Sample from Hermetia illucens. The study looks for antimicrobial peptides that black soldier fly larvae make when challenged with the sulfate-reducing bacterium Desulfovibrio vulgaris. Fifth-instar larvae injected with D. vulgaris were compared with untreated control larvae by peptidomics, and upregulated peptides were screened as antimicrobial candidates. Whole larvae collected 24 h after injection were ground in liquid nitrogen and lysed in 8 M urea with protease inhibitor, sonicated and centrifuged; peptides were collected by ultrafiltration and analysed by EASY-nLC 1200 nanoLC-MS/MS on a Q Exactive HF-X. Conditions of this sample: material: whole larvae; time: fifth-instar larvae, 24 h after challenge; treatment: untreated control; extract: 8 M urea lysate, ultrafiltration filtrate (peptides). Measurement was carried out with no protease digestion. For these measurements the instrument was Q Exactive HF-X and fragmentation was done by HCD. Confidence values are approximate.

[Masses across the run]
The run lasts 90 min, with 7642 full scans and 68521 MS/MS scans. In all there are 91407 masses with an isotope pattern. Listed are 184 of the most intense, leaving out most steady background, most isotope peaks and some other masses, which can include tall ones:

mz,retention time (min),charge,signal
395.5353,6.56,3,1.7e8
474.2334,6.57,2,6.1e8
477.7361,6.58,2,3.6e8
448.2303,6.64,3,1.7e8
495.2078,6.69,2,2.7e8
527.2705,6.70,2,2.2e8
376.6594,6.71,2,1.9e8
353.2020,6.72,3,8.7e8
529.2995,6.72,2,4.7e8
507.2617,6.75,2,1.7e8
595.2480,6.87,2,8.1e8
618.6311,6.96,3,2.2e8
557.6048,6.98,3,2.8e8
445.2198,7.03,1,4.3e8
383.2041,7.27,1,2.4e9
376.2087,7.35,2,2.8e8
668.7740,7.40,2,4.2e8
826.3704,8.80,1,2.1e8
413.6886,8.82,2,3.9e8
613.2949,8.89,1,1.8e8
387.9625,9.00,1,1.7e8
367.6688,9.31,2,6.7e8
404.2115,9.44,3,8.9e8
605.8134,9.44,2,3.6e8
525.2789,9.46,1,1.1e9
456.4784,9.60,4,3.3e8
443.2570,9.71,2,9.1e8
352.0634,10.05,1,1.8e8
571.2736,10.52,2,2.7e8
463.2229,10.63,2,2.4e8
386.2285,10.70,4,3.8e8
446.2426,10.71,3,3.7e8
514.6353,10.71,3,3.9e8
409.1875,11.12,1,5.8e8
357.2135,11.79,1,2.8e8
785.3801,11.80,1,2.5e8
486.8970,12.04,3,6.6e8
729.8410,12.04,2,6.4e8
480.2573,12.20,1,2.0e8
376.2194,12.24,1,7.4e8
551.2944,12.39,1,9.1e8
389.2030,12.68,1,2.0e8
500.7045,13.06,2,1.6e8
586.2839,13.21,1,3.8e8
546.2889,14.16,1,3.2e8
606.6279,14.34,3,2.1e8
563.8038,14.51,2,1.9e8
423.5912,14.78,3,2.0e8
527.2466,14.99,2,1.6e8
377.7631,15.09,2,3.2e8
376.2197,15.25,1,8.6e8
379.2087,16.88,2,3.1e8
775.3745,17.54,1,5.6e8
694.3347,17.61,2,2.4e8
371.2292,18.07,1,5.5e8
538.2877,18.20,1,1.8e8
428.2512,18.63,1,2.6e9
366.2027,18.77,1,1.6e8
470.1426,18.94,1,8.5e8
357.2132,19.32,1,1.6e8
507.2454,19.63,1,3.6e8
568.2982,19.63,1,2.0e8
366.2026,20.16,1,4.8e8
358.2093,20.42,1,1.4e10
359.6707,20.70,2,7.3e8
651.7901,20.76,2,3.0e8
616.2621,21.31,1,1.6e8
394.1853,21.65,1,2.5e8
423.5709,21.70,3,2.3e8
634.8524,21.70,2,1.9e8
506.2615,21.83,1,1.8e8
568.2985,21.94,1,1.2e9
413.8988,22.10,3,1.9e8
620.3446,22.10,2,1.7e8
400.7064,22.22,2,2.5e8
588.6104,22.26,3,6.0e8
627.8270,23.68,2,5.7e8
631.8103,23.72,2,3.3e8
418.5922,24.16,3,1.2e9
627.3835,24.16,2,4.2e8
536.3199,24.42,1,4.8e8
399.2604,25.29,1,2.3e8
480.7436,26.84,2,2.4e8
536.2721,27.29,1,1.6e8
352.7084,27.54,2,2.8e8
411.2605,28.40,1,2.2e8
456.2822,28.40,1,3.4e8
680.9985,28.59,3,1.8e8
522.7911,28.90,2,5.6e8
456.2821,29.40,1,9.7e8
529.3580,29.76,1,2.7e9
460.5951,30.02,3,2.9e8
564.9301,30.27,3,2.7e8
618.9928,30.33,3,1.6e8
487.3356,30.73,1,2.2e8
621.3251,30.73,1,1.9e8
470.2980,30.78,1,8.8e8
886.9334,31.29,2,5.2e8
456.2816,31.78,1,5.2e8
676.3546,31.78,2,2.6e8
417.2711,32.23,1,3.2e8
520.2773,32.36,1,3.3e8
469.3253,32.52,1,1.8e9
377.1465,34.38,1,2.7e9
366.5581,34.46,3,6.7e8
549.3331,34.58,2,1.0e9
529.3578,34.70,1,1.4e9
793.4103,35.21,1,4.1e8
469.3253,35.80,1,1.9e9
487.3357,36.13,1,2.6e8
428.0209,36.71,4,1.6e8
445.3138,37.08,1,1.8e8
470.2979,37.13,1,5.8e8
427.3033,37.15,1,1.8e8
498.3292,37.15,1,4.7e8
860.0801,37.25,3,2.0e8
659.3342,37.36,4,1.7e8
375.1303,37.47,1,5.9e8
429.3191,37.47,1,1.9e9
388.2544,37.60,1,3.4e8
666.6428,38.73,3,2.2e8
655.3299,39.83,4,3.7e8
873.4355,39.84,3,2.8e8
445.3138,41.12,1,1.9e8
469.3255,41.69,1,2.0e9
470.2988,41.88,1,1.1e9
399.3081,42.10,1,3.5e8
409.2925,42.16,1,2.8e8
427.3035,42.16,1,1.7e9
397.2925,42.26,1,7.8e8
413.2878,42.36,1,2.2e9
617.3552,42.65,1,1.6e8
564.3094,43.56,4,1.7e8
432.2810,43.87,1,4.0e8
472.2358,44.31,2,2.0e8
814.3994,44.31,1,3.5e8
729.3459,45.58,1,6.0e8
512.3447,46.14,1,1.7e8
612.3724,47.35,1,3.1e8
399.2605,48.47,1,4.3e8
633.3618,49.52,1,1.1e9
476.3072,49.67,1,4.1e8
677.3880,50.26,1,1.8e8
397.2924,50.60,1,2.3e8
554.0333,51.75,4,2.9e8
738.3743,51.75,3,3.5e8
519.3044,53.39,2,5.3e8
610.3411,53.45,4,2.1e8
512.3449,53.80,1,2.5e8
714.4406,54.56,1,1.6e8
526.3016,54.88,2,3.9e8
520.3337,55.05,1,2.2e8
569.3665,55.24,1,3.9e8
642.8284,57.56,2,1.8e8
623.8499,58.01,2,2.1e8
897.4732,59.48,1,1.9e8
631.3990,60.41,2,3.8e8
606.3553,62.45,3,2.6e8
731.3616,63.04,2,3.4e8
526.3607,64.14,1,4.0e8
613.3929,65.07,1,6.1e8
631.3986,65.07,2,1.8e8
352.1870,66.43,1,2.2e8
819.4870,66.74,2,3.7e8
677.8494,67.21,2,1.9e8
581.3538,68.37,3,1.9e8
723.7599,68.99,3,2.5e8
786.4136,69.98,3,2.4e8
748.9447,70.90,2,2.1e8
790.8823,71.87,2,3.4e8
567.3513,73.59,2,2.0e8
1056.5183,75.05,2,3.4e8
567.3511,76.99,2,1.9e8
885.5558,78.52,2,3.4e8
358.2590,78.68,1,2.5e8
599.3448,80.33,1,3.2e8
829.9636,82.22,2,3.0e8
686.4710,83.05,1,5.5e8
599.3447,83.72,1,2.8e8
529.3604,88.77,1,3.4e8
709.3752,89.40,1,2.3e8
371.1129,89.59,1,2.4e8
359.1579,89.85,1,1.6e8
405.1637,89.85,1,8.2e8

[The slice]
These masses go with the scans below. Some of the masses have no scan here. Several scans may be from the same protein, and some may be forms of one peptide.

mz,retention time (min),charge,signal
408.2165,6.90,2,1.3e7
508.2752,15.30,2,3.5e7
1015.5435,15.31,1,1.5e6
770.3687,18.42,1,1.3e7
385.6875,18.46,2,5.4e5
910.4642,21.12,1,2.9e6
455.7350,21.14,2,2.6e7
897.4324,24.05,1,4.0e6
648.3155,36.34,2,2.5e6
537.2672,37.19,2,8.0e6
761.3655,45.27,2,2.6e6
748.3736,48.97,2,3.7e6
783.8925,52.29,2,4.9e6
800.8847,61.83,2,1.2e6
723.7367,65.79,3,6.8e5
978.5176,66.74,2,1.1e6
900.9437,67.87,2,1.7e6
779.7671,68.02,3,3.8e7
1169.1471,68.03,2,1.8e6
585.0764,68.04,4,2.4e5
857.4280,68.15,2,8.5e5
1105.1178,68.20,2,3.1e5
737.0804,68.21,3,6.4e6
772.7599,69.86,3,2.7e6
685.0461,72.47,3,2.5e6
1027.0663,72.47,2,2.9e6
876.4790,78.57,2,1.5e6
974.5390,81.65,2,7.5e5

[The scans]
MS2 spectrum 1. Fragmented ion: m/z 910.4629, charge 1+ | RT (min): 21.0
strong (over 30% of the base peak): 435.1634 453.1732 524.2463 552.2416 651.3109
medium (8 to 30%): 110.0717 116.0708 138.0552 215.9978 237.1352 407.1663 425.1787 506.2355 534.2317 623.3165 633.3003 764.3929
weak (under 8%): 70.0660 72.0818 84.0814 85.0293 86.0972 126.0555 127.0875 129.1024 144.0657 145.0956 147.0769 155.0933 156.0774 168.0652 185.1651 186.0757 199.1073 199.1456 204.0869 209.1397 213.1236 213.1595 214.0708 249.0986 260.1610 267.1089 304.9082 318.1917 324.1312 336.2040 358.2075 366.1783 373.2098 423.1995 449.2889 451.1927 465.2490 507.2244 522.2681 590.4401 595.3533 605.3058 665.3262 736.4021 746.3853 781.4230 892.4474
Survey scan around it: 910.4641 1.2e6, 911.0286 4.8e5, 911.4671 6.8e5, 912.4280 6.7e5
Fragment ions: 72.0818 (imm(V)), 86.0972 (imm(L/I)), 110.0717 (imm(H)), 147.0769 (y1+), 185.1651 (int. VL-CO), 199.1456 (int. VV), 209.1397 (int. HV-CO), 213.1595 (int. VL), 237.1352 (int. HV), 249.0986 (int. EH-H2O), 260.1610 (y2+), 267.1089 (int. EH), 324.1312 (int. GEH), 336.2040 (int. HVV), 366.1783 (int. EHV), 423.1995 (int. GEHV), 425.1787 (a4+), 435.1634 (b4-H2O+), 449.2889 (int. HVVL), 453.1732 (b4+), 465.2490 (int. EHVV), 524.2463 (a5+), 534.2317 (b5-H2O+), 552.2416 (b5+), 595.3533 (y5+), 623.3165 (a6+), 633.3003 (b6-H2O+), 651.3109 (b6+), 736.4021 (a7+), 746.3853 (b7-H2O+), 764.3929 (b7+), 781.4230 (y7+), 892.4474 (parent-H2O+)
Assignment: EGEHVVLQ, probability 0.95
Protein: Uncharacterized protein (HERILL_LOCUS122, A0A7R8YLT3)

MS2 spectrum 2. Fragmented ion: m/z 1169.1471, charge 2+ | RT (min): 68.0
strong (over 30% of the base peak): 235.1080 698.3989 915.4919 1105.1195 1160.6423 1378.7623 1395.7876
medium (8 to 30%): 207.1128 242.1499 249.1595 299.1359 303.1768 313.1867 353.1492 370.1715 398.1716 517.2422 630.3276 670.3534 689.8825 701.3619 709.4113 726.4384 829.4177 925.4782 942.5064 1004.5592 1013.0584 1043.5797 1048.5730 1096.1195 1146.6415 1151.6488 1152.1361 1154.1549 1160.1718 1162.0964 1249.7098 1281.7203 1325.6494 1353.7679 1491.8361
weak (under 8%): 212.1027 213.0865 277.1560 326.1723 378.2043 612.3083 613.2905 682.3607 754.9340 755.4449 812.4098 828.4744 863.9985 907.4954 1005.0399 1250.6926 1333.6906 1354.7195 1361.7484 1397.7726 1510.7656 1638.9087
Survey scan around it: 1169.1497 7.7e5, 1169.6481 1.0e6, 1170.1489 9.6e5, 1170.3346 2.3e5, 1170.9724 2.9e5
Fragment ions: 207.1128 (int. FS-CO), 212.1027 (int. PN), 235.1080 (int. FS), 242.1499 (b2+), 299.1359 (int. PNS), 303.1768 (y2+), 313.1867 (b3+), 370.1715 (int. APNS), 517.2422 (int. PNSAF), 630.3276 (int. PNSAFL), 670.3534 (int. PPFSQI), 682.3607 (b7+), 689.8825 (y12-NH3++), 698.3989 (y12++), 709.4113 (y6-NH3+), 726.4384 (y6+), 754.9340 (y13++), 828.4744 (y14++), 829.4177 (b8+), 863.9985 (y15++), 907.4954 (y16++), 925.4782 (b9-NH3+), 942.5064 (b9+), 1004.5592 (y18-NH3++), 1013.0584 (y18++), 1048.5730 (y19++), 1096.1195 (b20++), 1160.6423 (parent-NH3++), 1281.7203 (y11-NH3+), 1378.7623 (y12-NH3+), 1395.7876 (y12+), 1491.8361 (y13-NH3+), 1638.9087 (y14-NH3+)
Assignment: LQAPNSAFLPPFSQIPVARRQ, probability 0.99
Protein: Uncharacterized protein (HERILL_LOCUS122, A0A7R8YLT3)

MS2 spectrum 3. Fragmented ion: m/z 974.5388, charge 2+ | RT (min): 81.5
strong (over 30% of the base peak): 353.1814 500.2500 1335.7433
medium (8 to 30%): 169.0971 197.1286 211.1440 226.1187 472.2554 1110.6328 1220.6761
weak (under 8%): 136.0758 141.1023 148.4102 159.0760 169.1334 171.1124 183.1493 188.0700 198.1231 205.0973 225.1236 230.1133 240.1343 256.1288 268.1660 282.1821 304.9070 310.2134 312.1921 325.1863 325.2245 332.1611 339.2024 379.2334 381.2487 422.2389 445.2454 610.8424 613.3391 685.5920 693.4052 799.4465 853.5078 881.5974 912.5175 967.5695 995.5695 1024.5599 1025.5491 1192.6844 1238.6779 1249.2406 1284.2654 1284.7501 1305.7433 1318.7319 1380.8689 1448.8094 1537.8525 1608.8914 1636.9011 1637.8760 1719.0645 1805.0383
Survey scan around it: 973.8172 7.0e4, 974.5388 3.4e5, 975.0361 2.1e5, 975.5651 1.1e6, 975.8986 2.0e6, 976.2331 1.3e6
Fragment ions: 136.0758 (imm(Y)), 141.1023 (int. AP-CO), 169.0971 (int. AP), 183.1493 (int. LP-CO), 197.1286 (a2+), 198.1231 (int. PQ-CO), 211.1440 (int. LP), 225.1236 (b2+), 226.1187 (int. PQ), 268.1660 (int. APV), 312.1921 (y3+), 325.1863 (a3+), 332.1611 (int. PYA), 339.2024 (int. LPQ), 353.1814 (b3+), 472.2554 (a4+), 500.2500 (b4+), 610.8424 (y11-H2O++), 613.3391 (b5+), 693.4052 (int. PQPTLR), 799.4465 (y7+), 912.5175 (y8+), 995.5695 (y9-H2O+), 1110.6328 (y10+), 1220.6761 (y11-H2O+), 1238.6779 (y11+), 1305.7433 (b11+), 1318.7319 (y12-NH3+), 1335.7433 (y12+), 1448.8094 (y13+), 1608.8914 (a14+), 1636.9011 (b14+)
Assignment: (pyro)-QIQFLPQPTLRPYAPVP, probability 0.99
Protein: Uncharacterized protein (HERILL_LOCUS122, A0A7R8YLT3)

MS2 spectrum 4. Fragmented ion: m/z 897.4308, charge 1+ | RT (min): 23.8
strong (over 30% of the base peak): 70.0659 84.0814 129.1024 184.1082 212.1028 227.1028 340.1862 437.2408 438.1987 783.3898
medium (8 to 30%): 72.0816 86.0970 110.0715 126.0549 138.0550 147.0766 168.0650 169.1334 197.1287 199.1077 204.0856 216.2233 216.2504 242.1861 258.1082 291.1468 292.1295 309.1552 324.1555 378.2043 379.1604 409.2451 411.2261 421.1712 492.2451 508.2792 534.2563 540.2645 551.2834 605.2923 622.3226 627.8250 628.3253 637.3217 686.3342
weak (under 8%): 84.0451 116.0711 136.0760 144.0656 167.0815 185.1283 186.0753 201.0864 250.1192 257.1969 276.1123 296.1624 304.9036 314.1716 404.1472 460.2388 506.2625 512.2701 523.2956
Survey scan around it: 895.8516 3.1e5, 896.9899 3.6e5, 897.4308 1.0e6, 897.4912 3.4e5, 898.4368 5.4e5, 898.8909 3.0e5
Fragment ions: 70.0659 (imm(P)), 84.0451 (imm(E-H2O)), 86.0970 (imm(L/I)), 147.0766 (y1+), 184.1082 (a2+), 212.1028 (b2+), 258.1082 (y2-H2O+), 296.1624 (int. EIA-H2O), 309.1552 (b3+), 314.1716 (int. EIA), 324.1555 (int. PPE), 340.1862 (int. PEI), 411.2261 (int. PEIA), 421.1712 (b4-NH3+), 437.2408 (int. PPEI), 438.1987 (b4+), 460.2388 (y4+), 508.2792 (int. PPEIA), 534.2563 (b5-NH3+), 540.2645 (int. PEIAE), 551.2834 (b5+), 605.2923 (b6-NH3+), 622.3226 (b6+), 637.3217 (int. PPEIAE), 686.3342 (y6+), 783.3898 (y7+)
Assignment: NPPEIAEQ, probability 0.99
Protein: Uncharacterized protein (HERILL_LOCUS122, A0A7R8YLT3)

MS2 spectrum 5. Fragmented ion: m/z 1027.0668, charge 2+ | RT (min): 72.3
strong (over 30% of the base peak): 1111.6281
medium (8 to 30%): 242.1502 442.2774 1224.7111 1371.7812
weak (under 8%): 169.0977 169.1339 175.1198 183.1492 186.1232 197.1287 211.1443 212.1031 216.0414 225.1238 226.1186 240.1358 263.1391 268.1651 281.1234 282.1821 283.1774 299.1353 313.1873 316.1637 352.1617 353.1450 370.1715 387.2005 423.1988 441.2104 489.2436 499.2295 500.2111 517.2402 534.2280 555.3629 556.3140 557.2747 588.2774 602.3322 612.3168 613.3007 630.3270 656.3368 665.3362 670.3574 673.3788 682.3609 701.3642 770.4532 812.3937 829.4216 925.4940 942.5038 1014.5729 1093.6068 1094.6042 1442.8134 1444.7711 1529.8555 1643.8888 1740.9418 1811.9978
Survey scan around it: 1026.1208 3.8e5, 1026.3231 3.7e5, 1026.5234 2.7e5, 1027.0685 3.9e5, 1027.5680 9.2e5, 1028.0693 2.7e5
Relative to scan 2, this peptide measures about 284.16 Da lighter. The peaks in common include scan 2's b2+, b3+, b8+ and b9+. Moved by the same mass, divided by the ion's charge: that scan's y6+ to 442.2774 (y4+ here), y12+ to 1111.6281 (y10+ here), y12++ to 556.3140 (y10++ here).
Fragment ions: 169.0977 (int. AP), 169.1339 (int. PV-CO), 175.1198 (y1+), 183.1492 (int. LP-CO), 197.1287 (int. PV), 211.1443 (int. LP), 212.1031 (int. PN), 225.1238 (b2-NH3+), 242.1502 (b2+), 268.1651 (int. PVA), 281.1234 (int. PNS-H2O), 299.1353 (int. PNS), 313.1873 (b3+), 370.1715 (int. APNS), 442.2774 (y4+), 517.2402 (int. PNSAF), 555.3629 (y5+), 556.3140 (y10++), 557.2747 (int. PPFSQ), 630.3270 (int. PNSAFL), 670.3574 (int. PPFSQI), 770.4532 (y7+), 812.3937 (b8-NH3+), 829.4216 (b8+), 942.5038 (b9+), 1014.5729 (y9+), 1093.6068 (y10-H2O+), 1094.6042 (y10-NH3+), 1111.6281 (y10+), 1224.7111 (y11+), 1371.7812 (y12+), 1442.8134 (y13+), 1529.8555 (y14+), 1643.8888 (y15+), 1740.9418 (y16+), 1811.9978 (y17+)
Assignment: LQAPNSAFLPPFSQIPVAR, probability 0.99
Protein: Uncharacterized protein (HERILL_LOCUS122, A0A7R8YLT3)

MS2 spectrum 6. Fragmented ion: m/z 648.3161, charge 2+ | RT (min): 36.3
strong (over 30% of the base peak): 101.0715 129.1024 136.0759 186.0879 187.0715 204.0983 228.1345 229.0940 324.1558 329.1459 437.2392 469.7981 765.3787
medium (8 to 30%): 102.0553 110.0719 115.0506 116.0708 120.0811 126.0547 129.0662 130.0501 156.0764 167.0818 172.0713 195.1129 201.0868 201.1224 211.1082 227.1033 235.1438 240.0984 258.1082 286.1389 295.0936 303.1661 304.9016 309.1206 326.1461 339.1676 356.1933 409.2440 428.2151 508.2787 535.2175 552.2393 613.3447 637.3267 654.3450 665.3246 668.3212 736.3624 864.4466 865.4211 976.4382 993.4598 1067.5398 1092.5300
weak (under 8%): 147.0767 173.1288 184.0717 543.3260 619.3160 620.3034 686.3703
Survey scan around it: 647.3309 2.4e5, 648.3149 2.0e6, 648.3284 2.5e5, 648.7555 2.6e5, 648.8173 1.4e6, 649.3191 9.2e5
Fragment ions: 101.0715 (imm(Q)), 102.0553 (imm(E)), 115.0506 (b2+), 186.0879 (y2-H2O+), 187.0715 (y2-NH3+), 204.0983 (y2+), 229.0940 (b3+), 286.1389 (y3-NH3+), 303.1661 (y3+), 309.1206 (b4-NH3+), 324.1558 (int. PPE), 326.1461 (b4+), 329.1459 (int. AEQ), 356.1933 (int. QVQ), 428.2151 (int. AEQV), 437.2392 (int. PPEI), 508.2787 (int. PPEIA), 535.2175 (b6-NH3+), 552.2393 (b6+), 637.3267 (a7+), 665.3246 (b7+), 668.3212 (int. PEIAEQ), 736.3624 (b8+), 976.4382 (b10-NH3+), 993.4598 (b10+), 1067.5398 (y10+), 1092.5300 (b11+)
Assignment: GGNPPEIAEQVQG, probability 0.99
Protein: Uncharacterized protein (HERILL_LOCUS122, A0A7R8YLT3)

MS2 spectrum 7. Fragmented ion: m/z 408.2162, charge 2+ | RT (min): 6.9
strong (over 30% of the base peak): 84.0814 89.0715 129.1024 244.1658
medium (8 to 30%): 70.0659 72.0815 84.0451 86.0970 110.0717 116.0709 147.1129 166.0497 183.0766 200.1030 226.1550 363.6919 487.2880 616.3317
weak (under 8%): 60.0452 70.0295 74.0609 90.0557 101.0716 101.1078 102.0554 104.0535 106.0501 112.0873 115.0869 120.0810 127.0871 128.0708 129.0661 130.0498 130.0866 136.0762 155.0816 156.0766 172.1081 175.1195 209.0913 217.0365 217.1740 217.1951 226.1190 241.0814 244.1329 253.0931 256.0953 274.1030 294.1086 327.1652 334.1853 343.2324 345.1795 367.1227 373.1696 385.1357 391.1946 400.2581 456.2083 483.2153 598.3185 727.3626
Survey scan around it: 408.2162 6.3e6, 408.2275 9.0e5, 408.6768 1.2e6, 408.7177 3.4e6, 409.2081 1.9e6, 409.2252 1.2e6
Fragment ions: 60.0452 (imm(S)), 70.0659 (imm(P)), 72.0815 (imm(V)), 84.0451 (imm(E-H2O)), 84.0814 (imm(K-NH3)), 101.0716 (imm(Q)), 101.1078 (imm(K)), 102.0554 (imm(E)), 129.1024 (y1-H2O+), 130.0866 (y1-NH3+), 147.1129 (y1+), 172.1081 (a2+), 183.0766 (b2-NH3+), 200.1030 (b2+), 226.1550 (y2-H2O+), 244.1658 (y2+), 256.0953 (int. ESG-H2O), 274.1030 (int. ESG), 343.2324 (y3+), 363.6919 (y7-H2O++), 373.1696 (int. ESGV), 400.2581 (y4+), 487.2880 (y5+), 598.3185 (y6-H2O+), 616.3317 (y6+), 727.3626 (y7-NH3+)
Assignment: AQESGVPK, probability 0.99
Protein: Uncharacterized protein (HERILL_LOCUS122, A0A7R8YLT3)

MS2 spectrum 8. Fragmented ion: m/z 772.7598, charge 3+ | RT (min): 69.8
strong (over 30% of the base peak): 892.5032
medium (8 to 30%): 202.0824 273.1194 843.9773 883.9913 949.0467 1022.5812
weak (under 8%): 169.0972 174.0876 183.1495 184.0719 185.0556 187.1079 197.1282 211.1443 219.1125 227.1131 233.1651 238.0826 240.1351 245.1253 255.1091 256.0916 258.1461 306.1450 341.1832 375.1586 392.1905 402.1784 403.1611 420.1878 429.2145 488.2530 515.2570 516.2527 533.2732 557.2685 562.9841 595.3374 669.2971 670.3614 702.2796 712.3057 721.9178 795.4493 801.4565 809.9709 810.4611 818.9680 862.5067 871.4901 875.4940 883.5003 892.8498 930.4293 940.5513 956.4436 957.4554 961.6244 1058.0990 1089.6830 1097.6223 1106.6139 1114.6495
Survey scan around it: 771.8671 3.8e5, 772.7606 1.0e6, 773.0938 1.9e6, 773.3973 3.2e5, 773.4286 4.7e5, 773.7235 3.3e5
Fragment ions: 174.0876 (a2+), 183.1495 (int. LP-CO), 184.0719 (b2-H2O+), 185.0556 (b2-NH3+), 197.1282 (int. PV), 202.0824 (b2+), 211.1443 (int. LP), 219.1125 (int. AF), 245.1253 (a3+), 255.1091 (b3-H2O+), 256.0916 (b3-NH3+), 273.1194 (b3+), 306.1450 (int. SAF), 392.1905 (a4+), 402.1784 (b4-H2O+), 403.1611 (b4-NH3+), 420.1878 (b4+), 429.2145 (int. PPFS), 515.2570 (b5-H2O+), 533.2732 (b5+), 557.2685 (int. PPFSQ), 670.3614 (int. PPFSQI), 721.9178 (y12++), 795.4493 (y13++), 843.9773 (y14++), 883.5003 (y15-H2O++), 883.9913 (y15-NH3++), 892.5032 (y15++), 949.0467 (y16++), 1022.5812 (y17++), 1058.0990 (y18++), 1097.6223 (y9-NH3+), 1114.6495 (y9+)
Assignment: NSAFLPPFSQIPVARRQIQF, probability 0.90
Protein: Uncharacterized protein (HERILL_LOCUS122, A0A7R8YLT3)

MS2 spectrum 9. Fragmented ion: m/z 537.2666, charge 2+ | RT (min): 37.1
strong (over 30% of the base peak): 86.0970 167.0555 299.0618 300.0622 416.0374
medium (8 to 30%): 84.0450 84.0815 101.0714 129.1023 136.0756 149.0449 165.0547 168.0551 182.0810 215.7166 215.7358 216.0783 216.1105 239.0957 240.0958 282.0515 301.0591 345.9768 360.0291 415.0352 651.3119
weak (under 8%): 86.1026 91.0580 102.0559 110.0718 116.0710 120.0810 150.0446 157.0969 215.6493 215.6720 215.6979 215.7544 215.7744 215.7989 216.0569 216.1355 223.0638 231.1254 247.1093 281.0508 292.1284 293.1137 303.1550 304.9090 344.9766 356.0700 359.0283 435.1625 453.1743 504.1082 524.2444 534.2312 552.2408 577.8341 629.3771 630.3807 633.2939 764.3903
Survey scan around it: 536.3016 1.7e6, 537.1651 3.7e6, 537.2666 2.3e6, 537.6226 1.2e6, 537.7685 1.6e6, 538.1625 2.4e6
Compared with scan 1, this peptide measures about 163.06 Da heavier. Shared peaks include that scan's b4+, b5+, b6+ and b7+.
Fragment ions: 84.0450 (imm(E-H2O)), 86.0970 (imm(L/I)), 101.0714 (imm(Q)), 102.0559 (a1+), 110.0718 (imm(H)), 136.0756 (imm(Y)), 182.0810 (y1+), 292.1284 (y2-H2O+), 293.1137 (y2-NH3+), 435.1625 (b4-H2O+), 453.1743 (b4+), 524.2444 (a5+), 534.2312 (b5-H2O+), 552.2408 (b5+), 633.2939 (b6-H2O+), 651.3119 (b6+), 764.3903 (b7+)
Assignment: EGEHVVLQY, probability 0.95
Protein: Uncharacterized protein (HERILL_LOCUS122, A0A7R8YLT3)

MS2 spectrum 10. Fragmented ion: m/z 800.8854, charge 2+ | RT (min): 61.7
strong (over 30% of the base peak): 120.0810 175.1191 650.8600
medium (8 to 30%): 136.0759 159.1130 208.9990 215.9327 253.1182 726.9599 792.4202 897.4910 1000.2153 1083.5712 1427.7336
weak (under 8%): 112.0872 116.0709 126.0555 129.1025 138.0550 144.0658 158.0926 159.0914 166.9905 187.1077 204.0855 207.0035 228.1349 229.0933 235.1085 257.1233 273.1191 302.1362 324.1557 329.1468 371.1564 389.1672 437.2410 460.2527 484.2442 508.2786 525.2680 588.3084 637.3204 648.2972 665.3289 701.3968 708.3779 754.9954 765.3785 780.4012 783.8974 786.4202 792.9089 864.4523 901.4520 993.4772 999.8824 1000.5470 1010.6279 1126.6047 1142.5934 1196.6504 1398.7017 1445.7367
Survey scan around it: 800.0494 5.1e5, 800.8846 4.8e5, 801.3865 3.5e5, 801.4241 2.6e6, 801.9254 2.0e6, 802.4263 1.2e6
Fragment ions: 120.0810 (imm(F)), 229.0933 (b3+), 235.1085 (y2-H2O+), 253.1182 (y2+), 324.1557 (y3+), 648.2972 (b7-NH3+), 665.3289 (b7+)
Assignment: GGNPPEIAEQVQGAFS, probability 0.90
Protein: Uncharacterized protein (HERILL_LOCUS122, A0A7R8YLT3)

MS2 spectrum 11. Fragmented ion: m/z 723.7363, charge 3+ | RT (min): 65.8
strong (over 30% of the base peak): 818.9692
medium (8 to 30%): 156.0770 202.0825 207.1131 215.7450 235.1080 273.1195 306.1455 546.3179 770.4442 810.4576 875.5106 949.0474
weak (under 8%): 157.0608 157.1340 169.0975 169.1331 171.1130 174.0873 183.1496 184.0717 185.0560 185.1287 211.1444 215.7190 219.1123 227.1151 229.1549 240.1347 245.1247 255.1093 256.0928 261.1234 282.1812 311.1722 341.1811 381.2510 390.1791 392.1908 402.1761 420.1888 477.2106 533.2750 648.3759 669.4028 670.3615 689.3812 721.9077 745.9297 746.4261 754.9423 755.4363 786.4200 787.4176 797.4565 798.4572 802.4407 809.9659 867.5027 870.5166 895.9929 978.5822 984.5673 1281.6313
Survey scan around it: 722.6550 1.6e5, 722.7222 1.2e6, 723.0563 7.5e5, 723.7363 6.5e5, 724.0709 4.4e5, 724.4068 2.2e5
Relative to scan 8, the neutral mass is about 147.07 Da lighter. Shared peaks include that scan's b2+, b3+, b4+ and b5+. Moved by the same mass, divided by the ion's charge: that scan's y12++ to 648.3759 (y11++ here), y13++ to 721.9077 (y12++ here), y14++ to 770.4442 (y13++ here), y15++ to 818.9692 (y14++ here), y16++ to 875.5106 (y15++ here).
Fragment ions: 171.1130 (int. VA), 174.0873 (a2+), 183.1496 (int. LP-CO), 184.0717 (b2-H2O+), 185.0560 (b2-NH3+), 202.0825 (b2+), 207.1131 (int. FS-CO), 211.1444 (int. LP), 219.1123 (int. AF), 235.1080 (int. FS), 245.1247 (a3+), 255.1093 (b3-H2O+), 256.0928 (b3-NH3+), 273.1195 (b3+), 306.1455 (int. SAF), 381.2510 (int. IPVA), 392.1908 (a4+), 402.1761 (b4-H2O+), 420.1888 (b4+), 533.2750 (b5+), 648.3759 (y11++), 670.3615 (int. PPFSQI), 721.9077 (y12++), 770.4442 (y13++), 809.9659 (y14-H2O++), 810.4576 (y14-NH3++), 818.9692 (y14++), 870.5166 (y7+), 875.5106 (y15++), 949.0474 (y16++), 984.5673 (y17++)
Assignment: NSAFLPPFSQIPVARRQIQ, probability 0.90
Protein: Uncharacterized protein (HERILL_LOCUS122, A0A7R8YLT3)

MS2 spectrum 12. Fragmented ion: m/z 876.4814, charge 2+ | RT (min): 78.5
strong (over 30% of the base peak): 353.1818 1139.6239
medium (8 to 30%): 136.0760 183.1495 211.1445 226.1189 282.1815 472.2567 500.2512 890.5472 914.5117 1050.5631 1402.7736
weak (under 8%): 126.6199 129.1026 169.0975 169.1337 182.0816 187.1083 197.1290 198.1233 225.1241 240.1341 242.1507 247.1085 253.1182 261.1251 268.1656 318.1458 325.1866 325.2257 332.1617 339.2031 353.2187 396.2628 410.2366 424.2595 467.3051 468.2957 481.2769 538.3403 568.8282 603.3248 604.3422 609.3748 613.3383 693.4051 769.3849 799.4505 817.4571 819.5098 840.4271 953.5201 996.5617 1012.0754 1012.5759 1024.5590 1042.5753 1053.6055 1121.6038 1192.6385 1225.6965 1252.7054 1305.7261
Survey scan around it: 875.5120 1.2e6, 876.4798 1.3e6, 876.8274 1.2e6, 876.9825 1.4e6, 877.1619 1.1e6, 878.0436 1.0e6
Against scan 3, this peptide measures about 196.11 Da lighter. The peaks in common include scan 3's b2+, b3+, b4+, b5+ and b11+. Moved by the same mass: scan 3's y7+ to 603.3248 (y5+ here), y10+ to 914.5117 (y8+ here), y11+ to 1042.5753 (y9+ here), y12+ to 1139.6239 (y10+ here), y13+ to 1252.7054 (y11+ here).
Fragment ions: 136.0760 (imm(Y)), 169.0975 (y2-H2O+), 183.1495 (int. LP-CO), 187.1083 (y2+), 197.1290 (a2+), 198.1233 (int. PQ-CO), 211.1445 (int. LP), 225.1241 (b2+), 226.1189 (int. PQ), 242.1507 (int. IQ), 261.1251 (int. PY), 325.1866 (a3+), 332.1617 (y3-H2O+), 339.2031 (int. LPQ), 353.1818 (b3+), 468.2957 (int. PTLR), 472.2567 (a4+), 500.2512 (b4+), 603.3248 (y5+), 613.3383 (b5+), 693.4051 (int. PQPTLR), 799.4505 (y7-H2O+), 817.4571 (y7+), 914.5117 (y8+), 1024.5590 (y9-H2O+), 1042.5753 (y9+), 1121.6038 (y10-H2O+), 1139.6239 (y10+), 1252.7054 (y11+), 1305.7261 (b11+), 1402.7736 (b12+)
Assignment: (pyro)-QIQFLPQPTLRPYAP, probability 0.99
Protein: Uncharacterized protein (HERILL_LOCUS122, A0A7R8YLT3)

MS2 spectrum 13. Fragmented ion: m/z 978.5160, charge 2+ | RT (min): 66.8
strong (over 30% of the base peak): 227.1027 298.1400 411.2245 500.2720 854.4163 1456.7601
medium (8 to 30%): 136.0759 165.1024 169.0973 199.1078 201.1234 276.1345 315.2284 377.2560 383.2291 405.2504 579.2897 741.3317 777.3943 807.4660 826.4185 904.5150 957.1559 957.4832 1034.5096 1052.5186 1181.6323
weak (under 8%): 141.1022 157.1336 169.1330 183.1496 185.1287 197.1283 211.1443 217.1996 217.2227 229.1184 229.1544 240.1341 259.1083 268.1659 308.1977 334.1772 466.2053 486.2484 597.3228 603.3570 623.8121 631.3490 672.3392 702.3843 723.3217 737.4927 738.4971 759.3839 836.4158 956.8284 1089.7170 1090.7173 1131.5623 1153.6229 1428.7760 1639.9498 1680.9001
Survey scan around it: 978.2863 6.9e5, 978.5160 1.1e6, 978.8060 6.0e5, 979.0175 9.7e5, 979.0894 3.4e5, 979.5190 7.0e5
Fragment ions: 185.1287 (y2-H2O+), 259.1083 (b2-NH3+), 276.1345 (b2+), 298.1400 (int. PEA), 308.1977 (int. PPI), 405.2504 (int. PPPI), 411.2245 (int. IPEA), 466.2053 (int. PSGSH), 500.2720 (y5+), 579.2897 (int. PSGSHI), 623.8121 (b12++), 631.3490 (int. PPPIPE), 672.3392 (b13++), 723.3217 (b7-H2O+), 741.3317 (b7+), 807.4660 (y8+), 826.4185 (a8+), 854.4163 (b8+), 904.5150 (y9+), 1034.5096 (b10-H2O+), 1052.5186 (b10+), 1131.5623 (b11-H2O+), 1456.7601 (b14+), 1680.9001 (y17+)
Assignment: FQPSGSHIPTPPPIPEAIA, probability 0.99
Protein: Uncharacterized protein (HERILL_LOCUS122, A0A7R8YLT3)

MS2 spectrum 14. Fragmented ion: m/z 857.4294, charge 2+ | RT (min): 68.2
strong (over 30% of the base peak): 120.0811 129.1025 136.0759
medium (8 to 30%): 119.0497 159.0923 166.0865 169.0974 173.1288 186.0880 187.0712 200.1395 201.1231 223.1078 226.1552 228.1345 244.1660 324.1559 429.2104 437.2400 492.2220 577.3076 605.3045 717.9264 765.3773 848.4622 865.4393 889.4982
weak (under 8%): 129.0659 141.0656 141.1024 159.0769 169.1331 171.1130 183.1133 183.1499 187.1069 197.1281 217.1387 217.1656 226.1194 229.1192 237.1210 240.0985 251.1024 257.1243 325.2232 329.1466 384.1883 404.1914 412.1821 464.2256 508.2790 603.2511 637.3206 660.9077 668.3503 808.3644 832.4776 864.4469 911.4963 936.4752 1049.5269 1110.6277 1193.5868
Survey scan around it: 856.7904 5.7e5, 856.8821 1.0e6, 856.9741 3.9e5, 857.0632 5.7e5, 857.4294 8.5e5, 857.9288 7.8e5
Fragment ions: 120.0811 (imm(F)), 166.0865 (y1+), 173.1288 (a2+), 183.1133 (b2-H2O+), 201.1231 (b2+), 237.1210 (y2+), 404.1914 (y4-H2O+), 412.1821 (b5-NH3+), 429.2104 (b5+), 605.3045 (b7-H2O+), 865.4393 (b9+), 936.4752 (b10+), 1193.5868 (b12+)
Assignment: SLGGNPPEIAEQVQGAF, probability 0.90
Protein: Uncharacterized protein (HERILL_LOCUS122, A0A7R8YLT3)

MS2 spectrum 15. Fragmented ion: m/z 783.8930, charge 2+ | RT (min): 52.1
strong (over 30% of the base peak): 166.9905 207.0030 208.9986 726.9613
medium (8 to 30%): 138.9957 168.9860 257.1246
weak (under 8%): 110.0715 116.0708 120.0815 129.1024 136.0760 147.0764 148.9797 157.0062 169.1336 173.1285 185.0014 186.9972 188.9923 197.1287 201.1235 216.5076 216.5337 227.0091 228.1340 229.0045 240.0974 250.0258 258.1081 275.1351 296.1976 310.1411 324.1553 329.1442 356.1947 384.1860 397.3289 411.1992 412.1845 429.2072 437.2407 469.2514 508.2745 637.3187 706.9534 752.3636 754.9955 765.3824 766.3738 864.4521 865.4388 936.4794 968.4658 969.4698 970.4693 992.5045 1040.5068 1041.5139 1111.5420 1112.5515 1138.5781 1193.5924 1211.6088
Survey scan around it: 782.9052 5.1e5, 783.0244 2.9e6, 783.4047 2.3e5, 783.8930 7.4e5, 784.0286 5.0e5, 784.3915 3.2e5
Against scan 14, the neutral mass is about 147.07 Da lighter. Shared peaks include scan 14's b2+, b5+, b9+, b10+ and b12+.
Fragment ions: 147.0764 (y2+), 173.1285 (a2+), 201.1235 (b2+), 257.1246 (y3-H2O+), 258.1081 (y3-NH3+), 275.1351 (y3+), 356.1947 (y4-H2O+), 411.1992 (b5-H2O+), 412.1845 (b5-NH3+), 429.2072 (b5+), 752.3636 (b8+), 865.4388 (b9+), 936.4794 (b10+), 1041.5139 (y10+), 1138.5781 (y11+), 1193.5924 (b12+)
Assignment: SLGGNPPEIAEQVQGA, probability 0.90
Protein: Uncharacterized protein (HERILL_LOCUS122, A0A7R8YLT3)

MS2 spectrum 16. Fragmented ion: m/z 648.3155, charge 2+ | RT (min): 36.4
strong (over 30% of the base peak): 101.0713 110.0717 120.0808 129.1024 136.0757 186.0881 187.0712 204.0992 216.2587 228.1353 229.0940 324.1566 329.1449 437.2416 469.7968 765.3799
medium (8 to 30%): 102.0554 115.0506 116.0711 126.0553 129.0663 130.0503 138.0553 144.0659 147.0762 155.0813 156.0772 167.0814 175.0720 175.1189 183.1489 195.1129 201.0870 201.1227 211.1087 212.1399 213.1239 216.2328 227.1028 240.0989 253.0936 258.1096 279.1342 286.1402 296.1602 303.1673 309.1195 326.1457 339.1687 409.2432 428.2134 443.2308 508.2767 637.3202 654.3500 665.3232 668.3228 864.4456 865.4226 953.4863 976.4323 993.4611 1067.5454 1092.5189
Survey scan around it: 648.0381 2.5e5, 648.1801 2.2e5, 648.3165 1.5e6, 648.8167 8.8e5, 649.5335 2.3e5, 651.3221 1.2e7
The same precursor as scan 6 and at about the same time. Shared peaks include scan 6's b3+, b4+, b7+, b10+, b11+, y2+, y3+ and y10+.
Fragment ions: 101.0713 (imm(Q)), 102.0554 (imm(E)), 115.0506 (b2+), 186.0881 (y2-H2O+), 187.0712 (y2-NH3+), 204.0992 (y2+), 229.0940 (b3+), 286.1402 (y3-NH3+), 303.1673 (y3+), 309.1195 (b4-NH3+), 324.1566 (int. PPE), 326.1457 (b4+), 329.1449 (int. AEQ), 428.2134 (int. AEQV), 437.2416 (int. PPEI), 508.2767 (int. PPEIA), 637.3202 (int. PPEIAE), 665.3232 (b7+), 668.3228 (int. PEIAEQ), 976.4323 (b10-NH3+), 993.4611 (b10+), 1067.5454 (y10+), 1092.5189 (b11+)
Assignment: GGNPPEIAEQVQG, probability 0.95
Protein: Uncharacterized protein (HERILL_LOCUS122, A0A7R8YLT3)

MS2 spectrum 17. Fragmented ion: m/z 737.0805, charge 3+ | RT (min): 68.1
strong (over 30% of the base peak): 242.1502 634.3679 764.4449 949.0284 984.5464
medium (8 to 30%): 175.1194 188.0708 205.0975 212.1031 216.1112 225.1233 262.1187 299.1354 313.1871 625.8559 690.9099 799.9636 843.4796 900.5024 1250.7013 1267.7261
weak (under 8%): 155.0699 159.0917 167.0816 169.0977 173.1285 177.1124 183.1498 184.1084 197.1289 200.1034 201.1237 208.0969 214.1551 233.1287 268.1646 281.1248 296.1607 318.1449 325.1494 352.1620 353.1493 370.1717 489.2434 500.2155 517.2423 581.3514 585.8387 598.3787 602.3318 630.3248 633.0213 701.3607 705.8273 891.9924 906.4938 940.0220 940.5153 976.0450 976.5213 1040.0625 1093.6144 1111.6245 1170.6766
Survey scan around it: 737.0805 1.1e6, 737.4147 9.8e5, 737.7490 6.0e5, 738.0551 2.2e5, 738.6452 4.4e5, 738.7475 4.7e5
Relative to scan 2, the neutral mass is about 128.06 Da lighter. Recurring here: that scan's b2+ and b3+. Shifted by that mass, divided by the ion's charge: that scan's y2+ to 175.1194 (y1+ here), y6+ to 598.3787 (y5+ here), y12+ to 1267.7261 (y11+ here), y12++ to 634.3679 (y11++ here), y13++ to 690.9099 (y12++ here).
Fragment ions: 169.0977 (int. AP), 175.1194 (y1+), 184.1084 (int. PN-CO), 197.1289 (int. PV), 200.1034 (int. QA), 212.1031 (int. PN), 214.1551 (a2+), 225.1233 (b2-NH3+), 242.1502 (b2+), 268.1646 (int. PVA), 281.1248 (int. PNS-H2O), 296.1607 (b3-NH3+), 299.1354 (int. PNS), 313.1871 (b3+), 370.1717 (int. APNS), 517.2423 (int. PNSAF), 581.3514 (y5-NH3+), 585.8387 (y10++), 598.3787 (y5+), 625.8559 (y11-NH3++), 630.3248 (int. PNSAFL), 633.0213 (y17+++), 634.3679 (y11++), 690.9099 (y12++), 764.4449 (y13++), 799.9636 (y14++), 843.4796 (y15++), 891.9924 (y16-NH3++), 900.5024 (y16++), 940.0220 (y17-H2O++), 940.5153 (y17-NH3++), 949.0284 (y17++), 984.5464 (y18++), 1040.0625 (y19-NH3++), 1170.6766 (y10+), 1250.7013 (y11-NH3+), 1267.7261 (y11+)
Assignment: LQAPNSAFLPPFSQIPVARR, probability 0.99
Protein: Uncharacterized protein (HERILL_LOCUS122, A0A7R8YLT3)

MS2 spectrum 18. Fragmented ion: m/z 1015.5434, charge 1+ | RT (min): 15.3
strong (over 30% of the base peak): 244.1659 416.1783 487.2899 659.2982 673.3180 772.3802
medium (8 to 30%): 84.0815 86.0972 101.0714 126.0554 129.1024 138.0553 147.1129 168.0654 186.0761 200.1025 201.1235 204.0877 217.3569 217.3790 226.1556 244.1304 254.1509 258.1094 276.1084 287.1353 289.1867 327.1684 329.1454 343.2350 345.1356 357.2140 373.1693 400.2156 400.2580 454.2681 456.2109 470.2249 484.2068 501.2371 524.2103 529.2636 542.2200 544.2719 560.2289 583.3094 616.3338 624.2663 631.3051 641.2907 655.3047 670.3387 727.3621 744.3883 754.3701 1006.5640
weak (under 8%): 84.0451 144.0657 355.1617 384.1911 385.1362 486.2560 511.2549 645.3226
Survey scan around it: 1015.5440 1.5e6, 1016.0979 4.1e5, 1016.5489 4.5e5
Relative to scan 7, the neutral mass is about 200.12 Da heavier. The peaks in common include that scan's y1+, y2+, y3+, y4+, y5+ and y6+. Shifted by that mass: scan 7's b2+ to 400.2156 (b4+ here).
Fragment ions: 84.0451 (imm(E-H2O)), 84.0815 (imm(K-NH3)), 86.0972 (imm(L/I)), 101.0714 (imm(Q)), 129.1024 (y1-H2O+), 147.1129 (y1+), 201.1235 (b2+), 226.1556 (y2-H2O+), 244.1304 (int. SGV), 244.1659 (y2+), 254.1509 (int. GVP), 287.1353 (int. SAQ), 329.1454 (int. AQE), 343.2350 (y3+), 373.1693 (int. ESGV), 400.2156 (b4+), 400.2580 (y4+), 416.1783 (int. SAQE), 487.2899 (y5+), 511.2549 (b5-H2O+), 529.2636 (b5+), 616.3338 (y6+), 645.3226 (a7+), 655.3047 (b7-H2O+), 673.3180 (b7+), 727.3621 (y7-NH3+), 744.3883 (y7+), 754.3701 (b8-H2O+), 772.3802 (b8+)
Assignment: ISAQESGVPK, probability 0.99
Protein: Uncharacterized protein (HERILL_LOCUS122, A0A7R8YLT3)

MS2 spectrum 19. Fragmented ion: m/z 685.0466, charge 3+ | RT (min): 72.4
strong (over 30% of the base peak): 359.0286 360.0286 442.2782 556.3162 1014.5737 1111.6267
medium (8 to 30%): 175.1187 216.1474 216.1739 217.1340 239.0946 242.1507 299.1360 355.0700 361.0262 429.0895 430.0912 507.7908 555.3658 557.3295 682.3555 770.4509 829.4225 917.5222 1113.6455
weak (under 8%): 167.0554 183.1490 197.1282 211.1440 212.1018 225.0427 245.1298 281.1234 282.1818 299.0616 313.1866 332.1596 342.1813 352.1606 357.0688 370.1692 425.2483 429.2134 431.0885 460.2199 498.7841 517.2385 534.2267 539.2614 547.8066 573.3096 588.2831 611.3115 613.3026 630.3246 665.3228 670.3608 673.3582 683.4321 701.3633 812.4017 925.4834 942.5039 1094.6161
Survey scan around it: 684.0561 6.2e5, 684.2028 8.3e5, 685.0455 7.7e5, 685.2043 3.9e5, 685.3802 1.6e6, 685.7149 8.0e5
Same neutral mass as scan 5, at another charge and at about the same time. Shared peaks include scan 5's b9+, y1+, y4+, y5+, y7+, y9+, y10+ and y10++.
Fragment ions: 175.1187 (y1+), 183.1490 (int. LP-CO), 197.1282 (int. PV), 211.1440 (int. LP), 212.1018 (int. PN), 217.1340 (int. PF-CO), 242.1507 (b2+), 245.1298 (int. PF), 281.1234 (int. PNS-H2O), 299.1360 (int. PNS), 313.1866 (b3+), 332.1596 (int. PFS), 342.1813 (int. PPF), 425.2483 (y4-NH3+), 429.2134 (int. PPFS), 442.2782 (y4+), 460.2199 (int. PFSQ), 498.7841 (y9-H2O++), 507.7908 (y9++), 517.2385 (int. PNSAF), 547.8066 (y10-NH3++), 555.3658 (y5+), 556.3162 (y10++), 611.3115 (b6+), 630.3246 (int. PNSAFL), 665.3228 (b7-NH3+), 670.3608 (int. PPFSQI), 682.3555 (b7+), 770.4509 (y7+), 812.4017 (b8-NH3+), 829.4225 (b8+), 917.5222 (y8+), 925.4834 (b9-NH3+), 942.5039 (b9+), 1014.5737 (y9+), 1111.6267 (y10+)
Assignment: LQAPNSAFLPPFSQIPVAR, probability 0.99
Protein: Uncharacterized protein (HERILL_LOCUS122, A0A7R8YLT3)

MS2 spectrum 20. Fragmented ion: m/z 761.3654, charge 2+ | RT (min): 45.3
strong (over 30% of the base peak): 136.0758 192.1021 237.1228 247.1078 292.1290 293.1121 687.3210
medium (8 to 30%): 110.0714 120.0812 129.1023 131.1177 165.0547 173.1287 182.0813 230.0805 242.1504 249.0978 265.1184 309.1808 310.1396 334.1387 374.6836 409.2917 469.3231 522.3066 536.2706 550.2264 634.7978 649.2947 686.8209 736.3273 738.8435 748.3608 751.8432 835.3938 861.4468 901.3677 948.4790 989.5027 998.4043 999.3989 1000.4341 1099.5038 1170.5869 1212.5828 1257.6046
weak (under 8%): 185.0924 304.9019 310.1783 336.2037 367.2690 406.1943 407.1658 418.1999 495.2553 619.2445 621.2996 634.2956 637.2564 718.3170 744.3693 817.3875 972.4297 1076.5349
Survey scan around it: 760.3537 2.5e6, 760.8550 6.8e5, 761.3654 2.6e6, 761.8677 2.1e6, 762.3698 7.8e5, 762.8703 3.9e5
Compared with scan 9, this peptide measures about 448.20 Da heavier. The peaks in common include scan 9's y1+. Moved by the same mass: scan 9's b4+ to 901.3677 (b8+ here), b5+ to 1000.4341 (b9+ here), b6+ to 1099.5038 (b10+ here), b7+ to 1212.5828 (b11+ here).
Fragment ions: 110.0714 (imm(H)), 136.0758 (imm(Y)), 182.0813 (y1+), 237.1228 (a2+), 247.1078 (b2-H2O+), 265.1184 (b2+), 292.1290 (y2-H2O+), 293.1121 (y2-NH3+), 310.1396 (y2+), 334.1387 (b3-H2O+), 336.2037 (int. HVV), 406.1943 (y3-NH3+), 550.2264 (int. PEGEH), 649.2947 (int. PEGEHV), 901.3677 (b8+), 1000.4341 (b9+), 1099.5038 (b10+), 1170.5869 (y10+), 1212.5828 (b11+), 1257.6046 (y11+)
Assignment: YTSPEGEHVVLQY, probability 0.99
Protein: Uncharacterized protein (HERILL_LOCUS122, A0A7R8YLT3)

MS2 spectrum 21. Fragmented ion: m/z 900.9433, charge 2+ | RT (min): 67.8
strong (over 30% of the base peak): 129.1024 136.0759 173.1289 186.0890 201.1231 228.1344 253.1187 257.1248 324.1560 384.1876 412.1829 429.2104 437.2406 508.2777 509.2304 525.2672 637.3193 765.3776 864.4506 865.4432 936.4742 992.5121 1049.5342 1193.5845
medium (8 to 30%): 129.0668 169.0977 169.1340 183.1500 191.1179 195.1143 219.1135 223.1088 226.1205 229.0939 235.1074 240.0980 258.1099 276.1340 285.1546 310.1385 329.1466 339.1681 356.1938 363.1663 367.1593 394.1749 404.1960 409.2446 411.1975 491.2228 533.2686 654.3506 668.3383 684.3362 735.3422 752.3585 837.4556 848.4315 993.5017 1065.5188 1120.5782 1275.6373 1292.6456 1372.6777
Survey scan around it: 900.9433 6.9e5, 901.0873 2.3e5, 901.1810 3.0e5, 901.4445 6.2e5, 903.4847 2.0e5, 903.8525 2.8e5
Compared with scan 14, the neutral mass is about 87.03 Da heavier. The peaks in common include that scan's b2+, b5+, b9+, b10+ and b12+. Moved by the same mass: that scan's y1+ to 253.1187 (y2+ here), y2+ to 324.1560 (y3+ here).
Fragment ions: 129.0668 (int. GA), 173.1289 (a2+), 186.0890 (int. QG), 191.1179 (int. AF-CO), 195.1143 (int. PP), 201.1231 (b2+), 219.1135 (int. AF), 228.1344 (int. QV), 229.0939 (int. GGN), 235.1074 (y2-H2O+), 240.0980 (int. EQ-H2O), 253.1187 (y2+), 257.1248 (int. QGA), 258.1099 (int. EQ), 276.1340 (int. GAF), 285.1546 (int. VQG), 324.1560 (y3+), 329.1466 (int. AEQ), 356.1938 (int. QVQ), 363.1663 (y4-H2O+), 404.1960 (int. QGAF), 411.1975 (b5-H2O+), 412.1829 (b5-NH3+), 429.2104 (b5+), 437.2406 (int. PPEI), 491.2228 (y5-H2O+), 508.2777 (int. PPEIA), 509.2304 (y5+), 637.3193 (int. PPEIAE), 735.3422 (b8-NH3+), 752.3585 (b8+), 865.4432 (b9+), 936.4742 (b10+), 1049.5342 (y10+), 1065.5188 (b11+), 1193.5845 (b12+), 1275.6373 (y12+), 1292.6456 (b13+), 1372.6777 (y13+)
Assignment: SLGGNPPEIAEQVQGAFS, probability 0.99
Protein: Uncharacterized protein (HERILL_LOCUS122, A0A7R8YLT3)

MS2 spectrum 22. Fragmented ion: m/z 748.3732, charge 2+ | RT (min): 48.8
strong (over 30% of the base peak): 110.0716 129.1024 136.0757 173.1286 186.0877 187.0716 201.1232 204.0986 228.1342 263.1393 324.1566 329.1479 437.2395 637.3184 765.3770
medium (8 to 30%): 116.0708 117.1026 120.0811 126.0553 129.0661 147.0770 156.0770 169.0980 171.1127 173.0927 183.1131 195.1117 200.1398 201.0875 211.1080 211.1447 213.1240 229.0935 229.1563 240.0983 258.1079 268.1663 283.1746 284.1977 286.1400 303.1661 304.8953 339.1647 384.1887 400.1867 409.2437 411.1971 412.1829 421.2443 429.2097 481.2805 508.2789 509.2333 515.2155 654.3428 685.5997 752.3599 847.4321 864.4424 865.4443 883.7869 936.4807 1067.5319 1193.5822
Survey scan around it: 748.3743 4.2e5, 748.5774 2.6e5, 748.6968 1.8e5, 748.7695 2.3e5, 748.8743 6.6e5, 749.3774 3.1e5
Relative to scan 15, the neutral mass is about 71.04 Da lighter. Recurring here: scan 15's b2+, b5+, b8+, b9+, b10+ and b12+. Moved by the same mass: scan 15's y3+ to 204.0986 (y2+ here), y11+ to 1067.5319 (y10+ here).
Fragment ions: 173.1286 (a2+), 183.1131 (b2-H2O+), 186.0877 (y2-H2O+), 187.0716 (y2-NH3+), 201.1232 (b2+), 204.0986 (y2+), 228.1342 (int. LGG), 229.0935 (int. GGN), 286.1400 (y3-NH3+), 303.1661 (y3+), 324.1566 (int. PPE), 329.1479 (int. AEQ), 411.1971 (b5-H2O+), 412.1829 (b5-NH3+), 429.2097 (b5+), 437.2395 (int. PPEI), 508.2789 (int. PPEIA), 509.2333 (b6-NH3+), 637.3184 (int. PPEIAE), 752.3599 (b8+), 847.4321 (b9-H2O+), 865.4443 (b9+), 936.4807 (b10+), 1067.5319 (y10+), 1193.5822 (b12+)
Assignment: SLGGNPPEIAEQVQG, probability 0.99
Protein: Uncharacterized protein (HERILL_LOCUS122, A0A7R8YLT3)

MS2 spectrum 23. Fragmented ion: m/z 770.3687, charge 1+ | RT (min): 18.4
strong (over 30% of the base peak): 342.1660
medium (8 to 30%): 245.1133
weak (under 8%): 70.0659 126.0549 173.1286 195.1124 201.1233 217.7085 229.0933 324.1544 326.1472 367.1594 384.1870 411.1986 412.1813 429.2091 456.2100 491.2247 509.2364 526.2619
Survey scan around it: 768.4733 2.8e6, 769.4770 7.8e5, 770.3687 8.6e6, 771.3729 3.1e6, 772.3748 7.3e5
Relative to scan 22, this peptide measures about 725.37 Da lighter. Shared peaks include scan 22's b2+ and b5+. Shifted by that mass: that scan's y10+ to 342.1660 (y3+ here).
Fragment ions: 70.0659 (imm(P)), 173.1286 (a2+), 195.1124 (int. PP), 201.1233 (b2+), 229.0933 (int. GGN), 245.1133 (y2+), 324.1544 (y3-H2O+), 326.1472 (int. GGNP), 342.1660 (y3+), 411.1986 (b5-H2O+), 412.1813 (b5-NH3+), 429.2091 (b5+), 456.2100 (y4+), 509.2364 (b6-NH3+), 526.2619 (b6+)
Assignment: SLGGNPPE, probability 0.95
Protein: Uncharacterized protein (HERILL_LOCUS122, A0A7R8YLT3)

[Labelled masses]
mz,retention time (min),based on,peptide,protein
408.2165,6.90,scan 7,AQESGVPK,Uncharacterized protein (A0A7R8YLT3)
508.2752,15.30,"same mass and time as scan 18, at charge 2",ISAQESGVPK,Uncharacterized protein (A0A7R8YLT3)
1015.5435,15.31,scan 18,ISAQESGVPK,Uncharacterized protein (A0A7R8YLT3)
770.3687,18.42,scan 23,SLGGNPPE,Uncharacterized protein (A0A7R8YLT3)
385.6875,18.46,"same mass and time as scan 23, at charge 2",SLGGNPPE,Uncharacterized protein (A0A7R8YLT3)
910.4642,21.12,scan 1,EGEHVVLQ,Uncharacterized protein (A0A7R8YLT3)
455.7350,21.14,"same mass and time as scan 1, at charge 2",EGEHVVLQ,Uncharacterized protein (A0A7R8YLT3)
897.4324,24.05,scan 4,NPPEIAEQ,Uncharacterized protein (A0A7R8YLT3)
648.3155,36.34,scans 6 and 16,GGNPPEIAEQVQG,Uncharacterized protein (A0A7R8YLT3)
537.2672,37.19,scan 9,EGEHVVLQY,Uncharacterized protein (A0A7R8YLT3)
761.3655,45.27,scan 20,YTSPEGEHVVLQY,Uncharacterized protein (A0A7R8YLT3)
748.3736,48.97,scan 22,SLGGNPPEIAEQVQG,Uncharacterized protein (A0A7R8YLT3)
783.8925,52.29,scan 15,SLGGNPPEIAEQVQGA,Uncharacterized protein (A0A7R8YLT3)
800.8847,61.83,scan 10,GGNPPEIAEQVQGAFS,Uncharacterized protein (A0A7R8YLT3)
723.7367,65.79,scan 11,NSAFLPPFSQIPVARRQIQ,Uncharacterized protein (A0A7R8YLT3)
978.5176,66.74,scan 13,FQPSGSHIPTPPPIPEAIA,Uncharacterized protein (A0A7R8YLT3)
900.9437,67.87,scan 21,SLGGNPPEIAEQVQGAFS,Uncharacterized protein (A0A7R8YLT3)
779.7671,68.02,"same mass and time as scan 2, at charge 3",LQAPNSAFLPPFSQIPVARRQ,Uncharacterized protein (A0A7R8YLT3)
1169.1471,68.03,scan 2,LQAPNSAFLPPFSQIPVARRQ,Uncharacterized protein (A0A7R8YLT3)
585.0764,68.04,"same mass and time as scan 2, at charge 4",LQAPNSAFLPPFSQIPVARRQ,Uncharacterized protein (A0A7R8YLT3)
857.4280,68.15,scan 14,SLGGNPPEIAEQVQGAF,Uncharacterized protein (A0A7R8YLT3)
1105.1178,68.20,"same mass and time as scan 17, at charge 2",LQAPNSAFLPPFSQIPVARR,Uncharacterized protein (A0A7R8YLT3)
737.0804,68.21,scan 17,LQAPNSAFLPPFSQIPVARR,Uncharacterized protein (A0A7R8YLT3)
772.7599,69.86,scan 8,NSAFLPPFSQIPVARRQIQF,Uncharacterized protein (A0A7R8YLT3)
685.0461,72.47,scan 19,LQAPNSAFLPPFSQIPVAR,Uncharacterized protein (A0A7R8YLT3)
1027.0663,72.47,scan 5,LQAPNSAFLPPFSQIPVAR,Uncharacterized protein (A0A7R8YLT3)
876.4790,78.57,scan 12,(pyro)-QIQFLPQPTLRPYAP,Uncharacterized protein (A0A7R8YLT3)
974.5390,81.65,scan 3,(pyro)-QIQFLPQPTLRPYAPVP,Uncharacterized protein (A0A7R8YLT3)

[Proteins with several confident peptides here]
- Scans 1, 2, 3, 4, 5, 6, 7, 8, 9, 10, 11, 12, 13, 14, 15, 16, 17, 18, 19, 20, 21, 22 and 23: 21 peptides of Uncharacterized protein (HERILL_LOCUS122, A0A7R8YLT3). These scans cover residues 18-54, 92-132 and 139-157 of its 169 residues.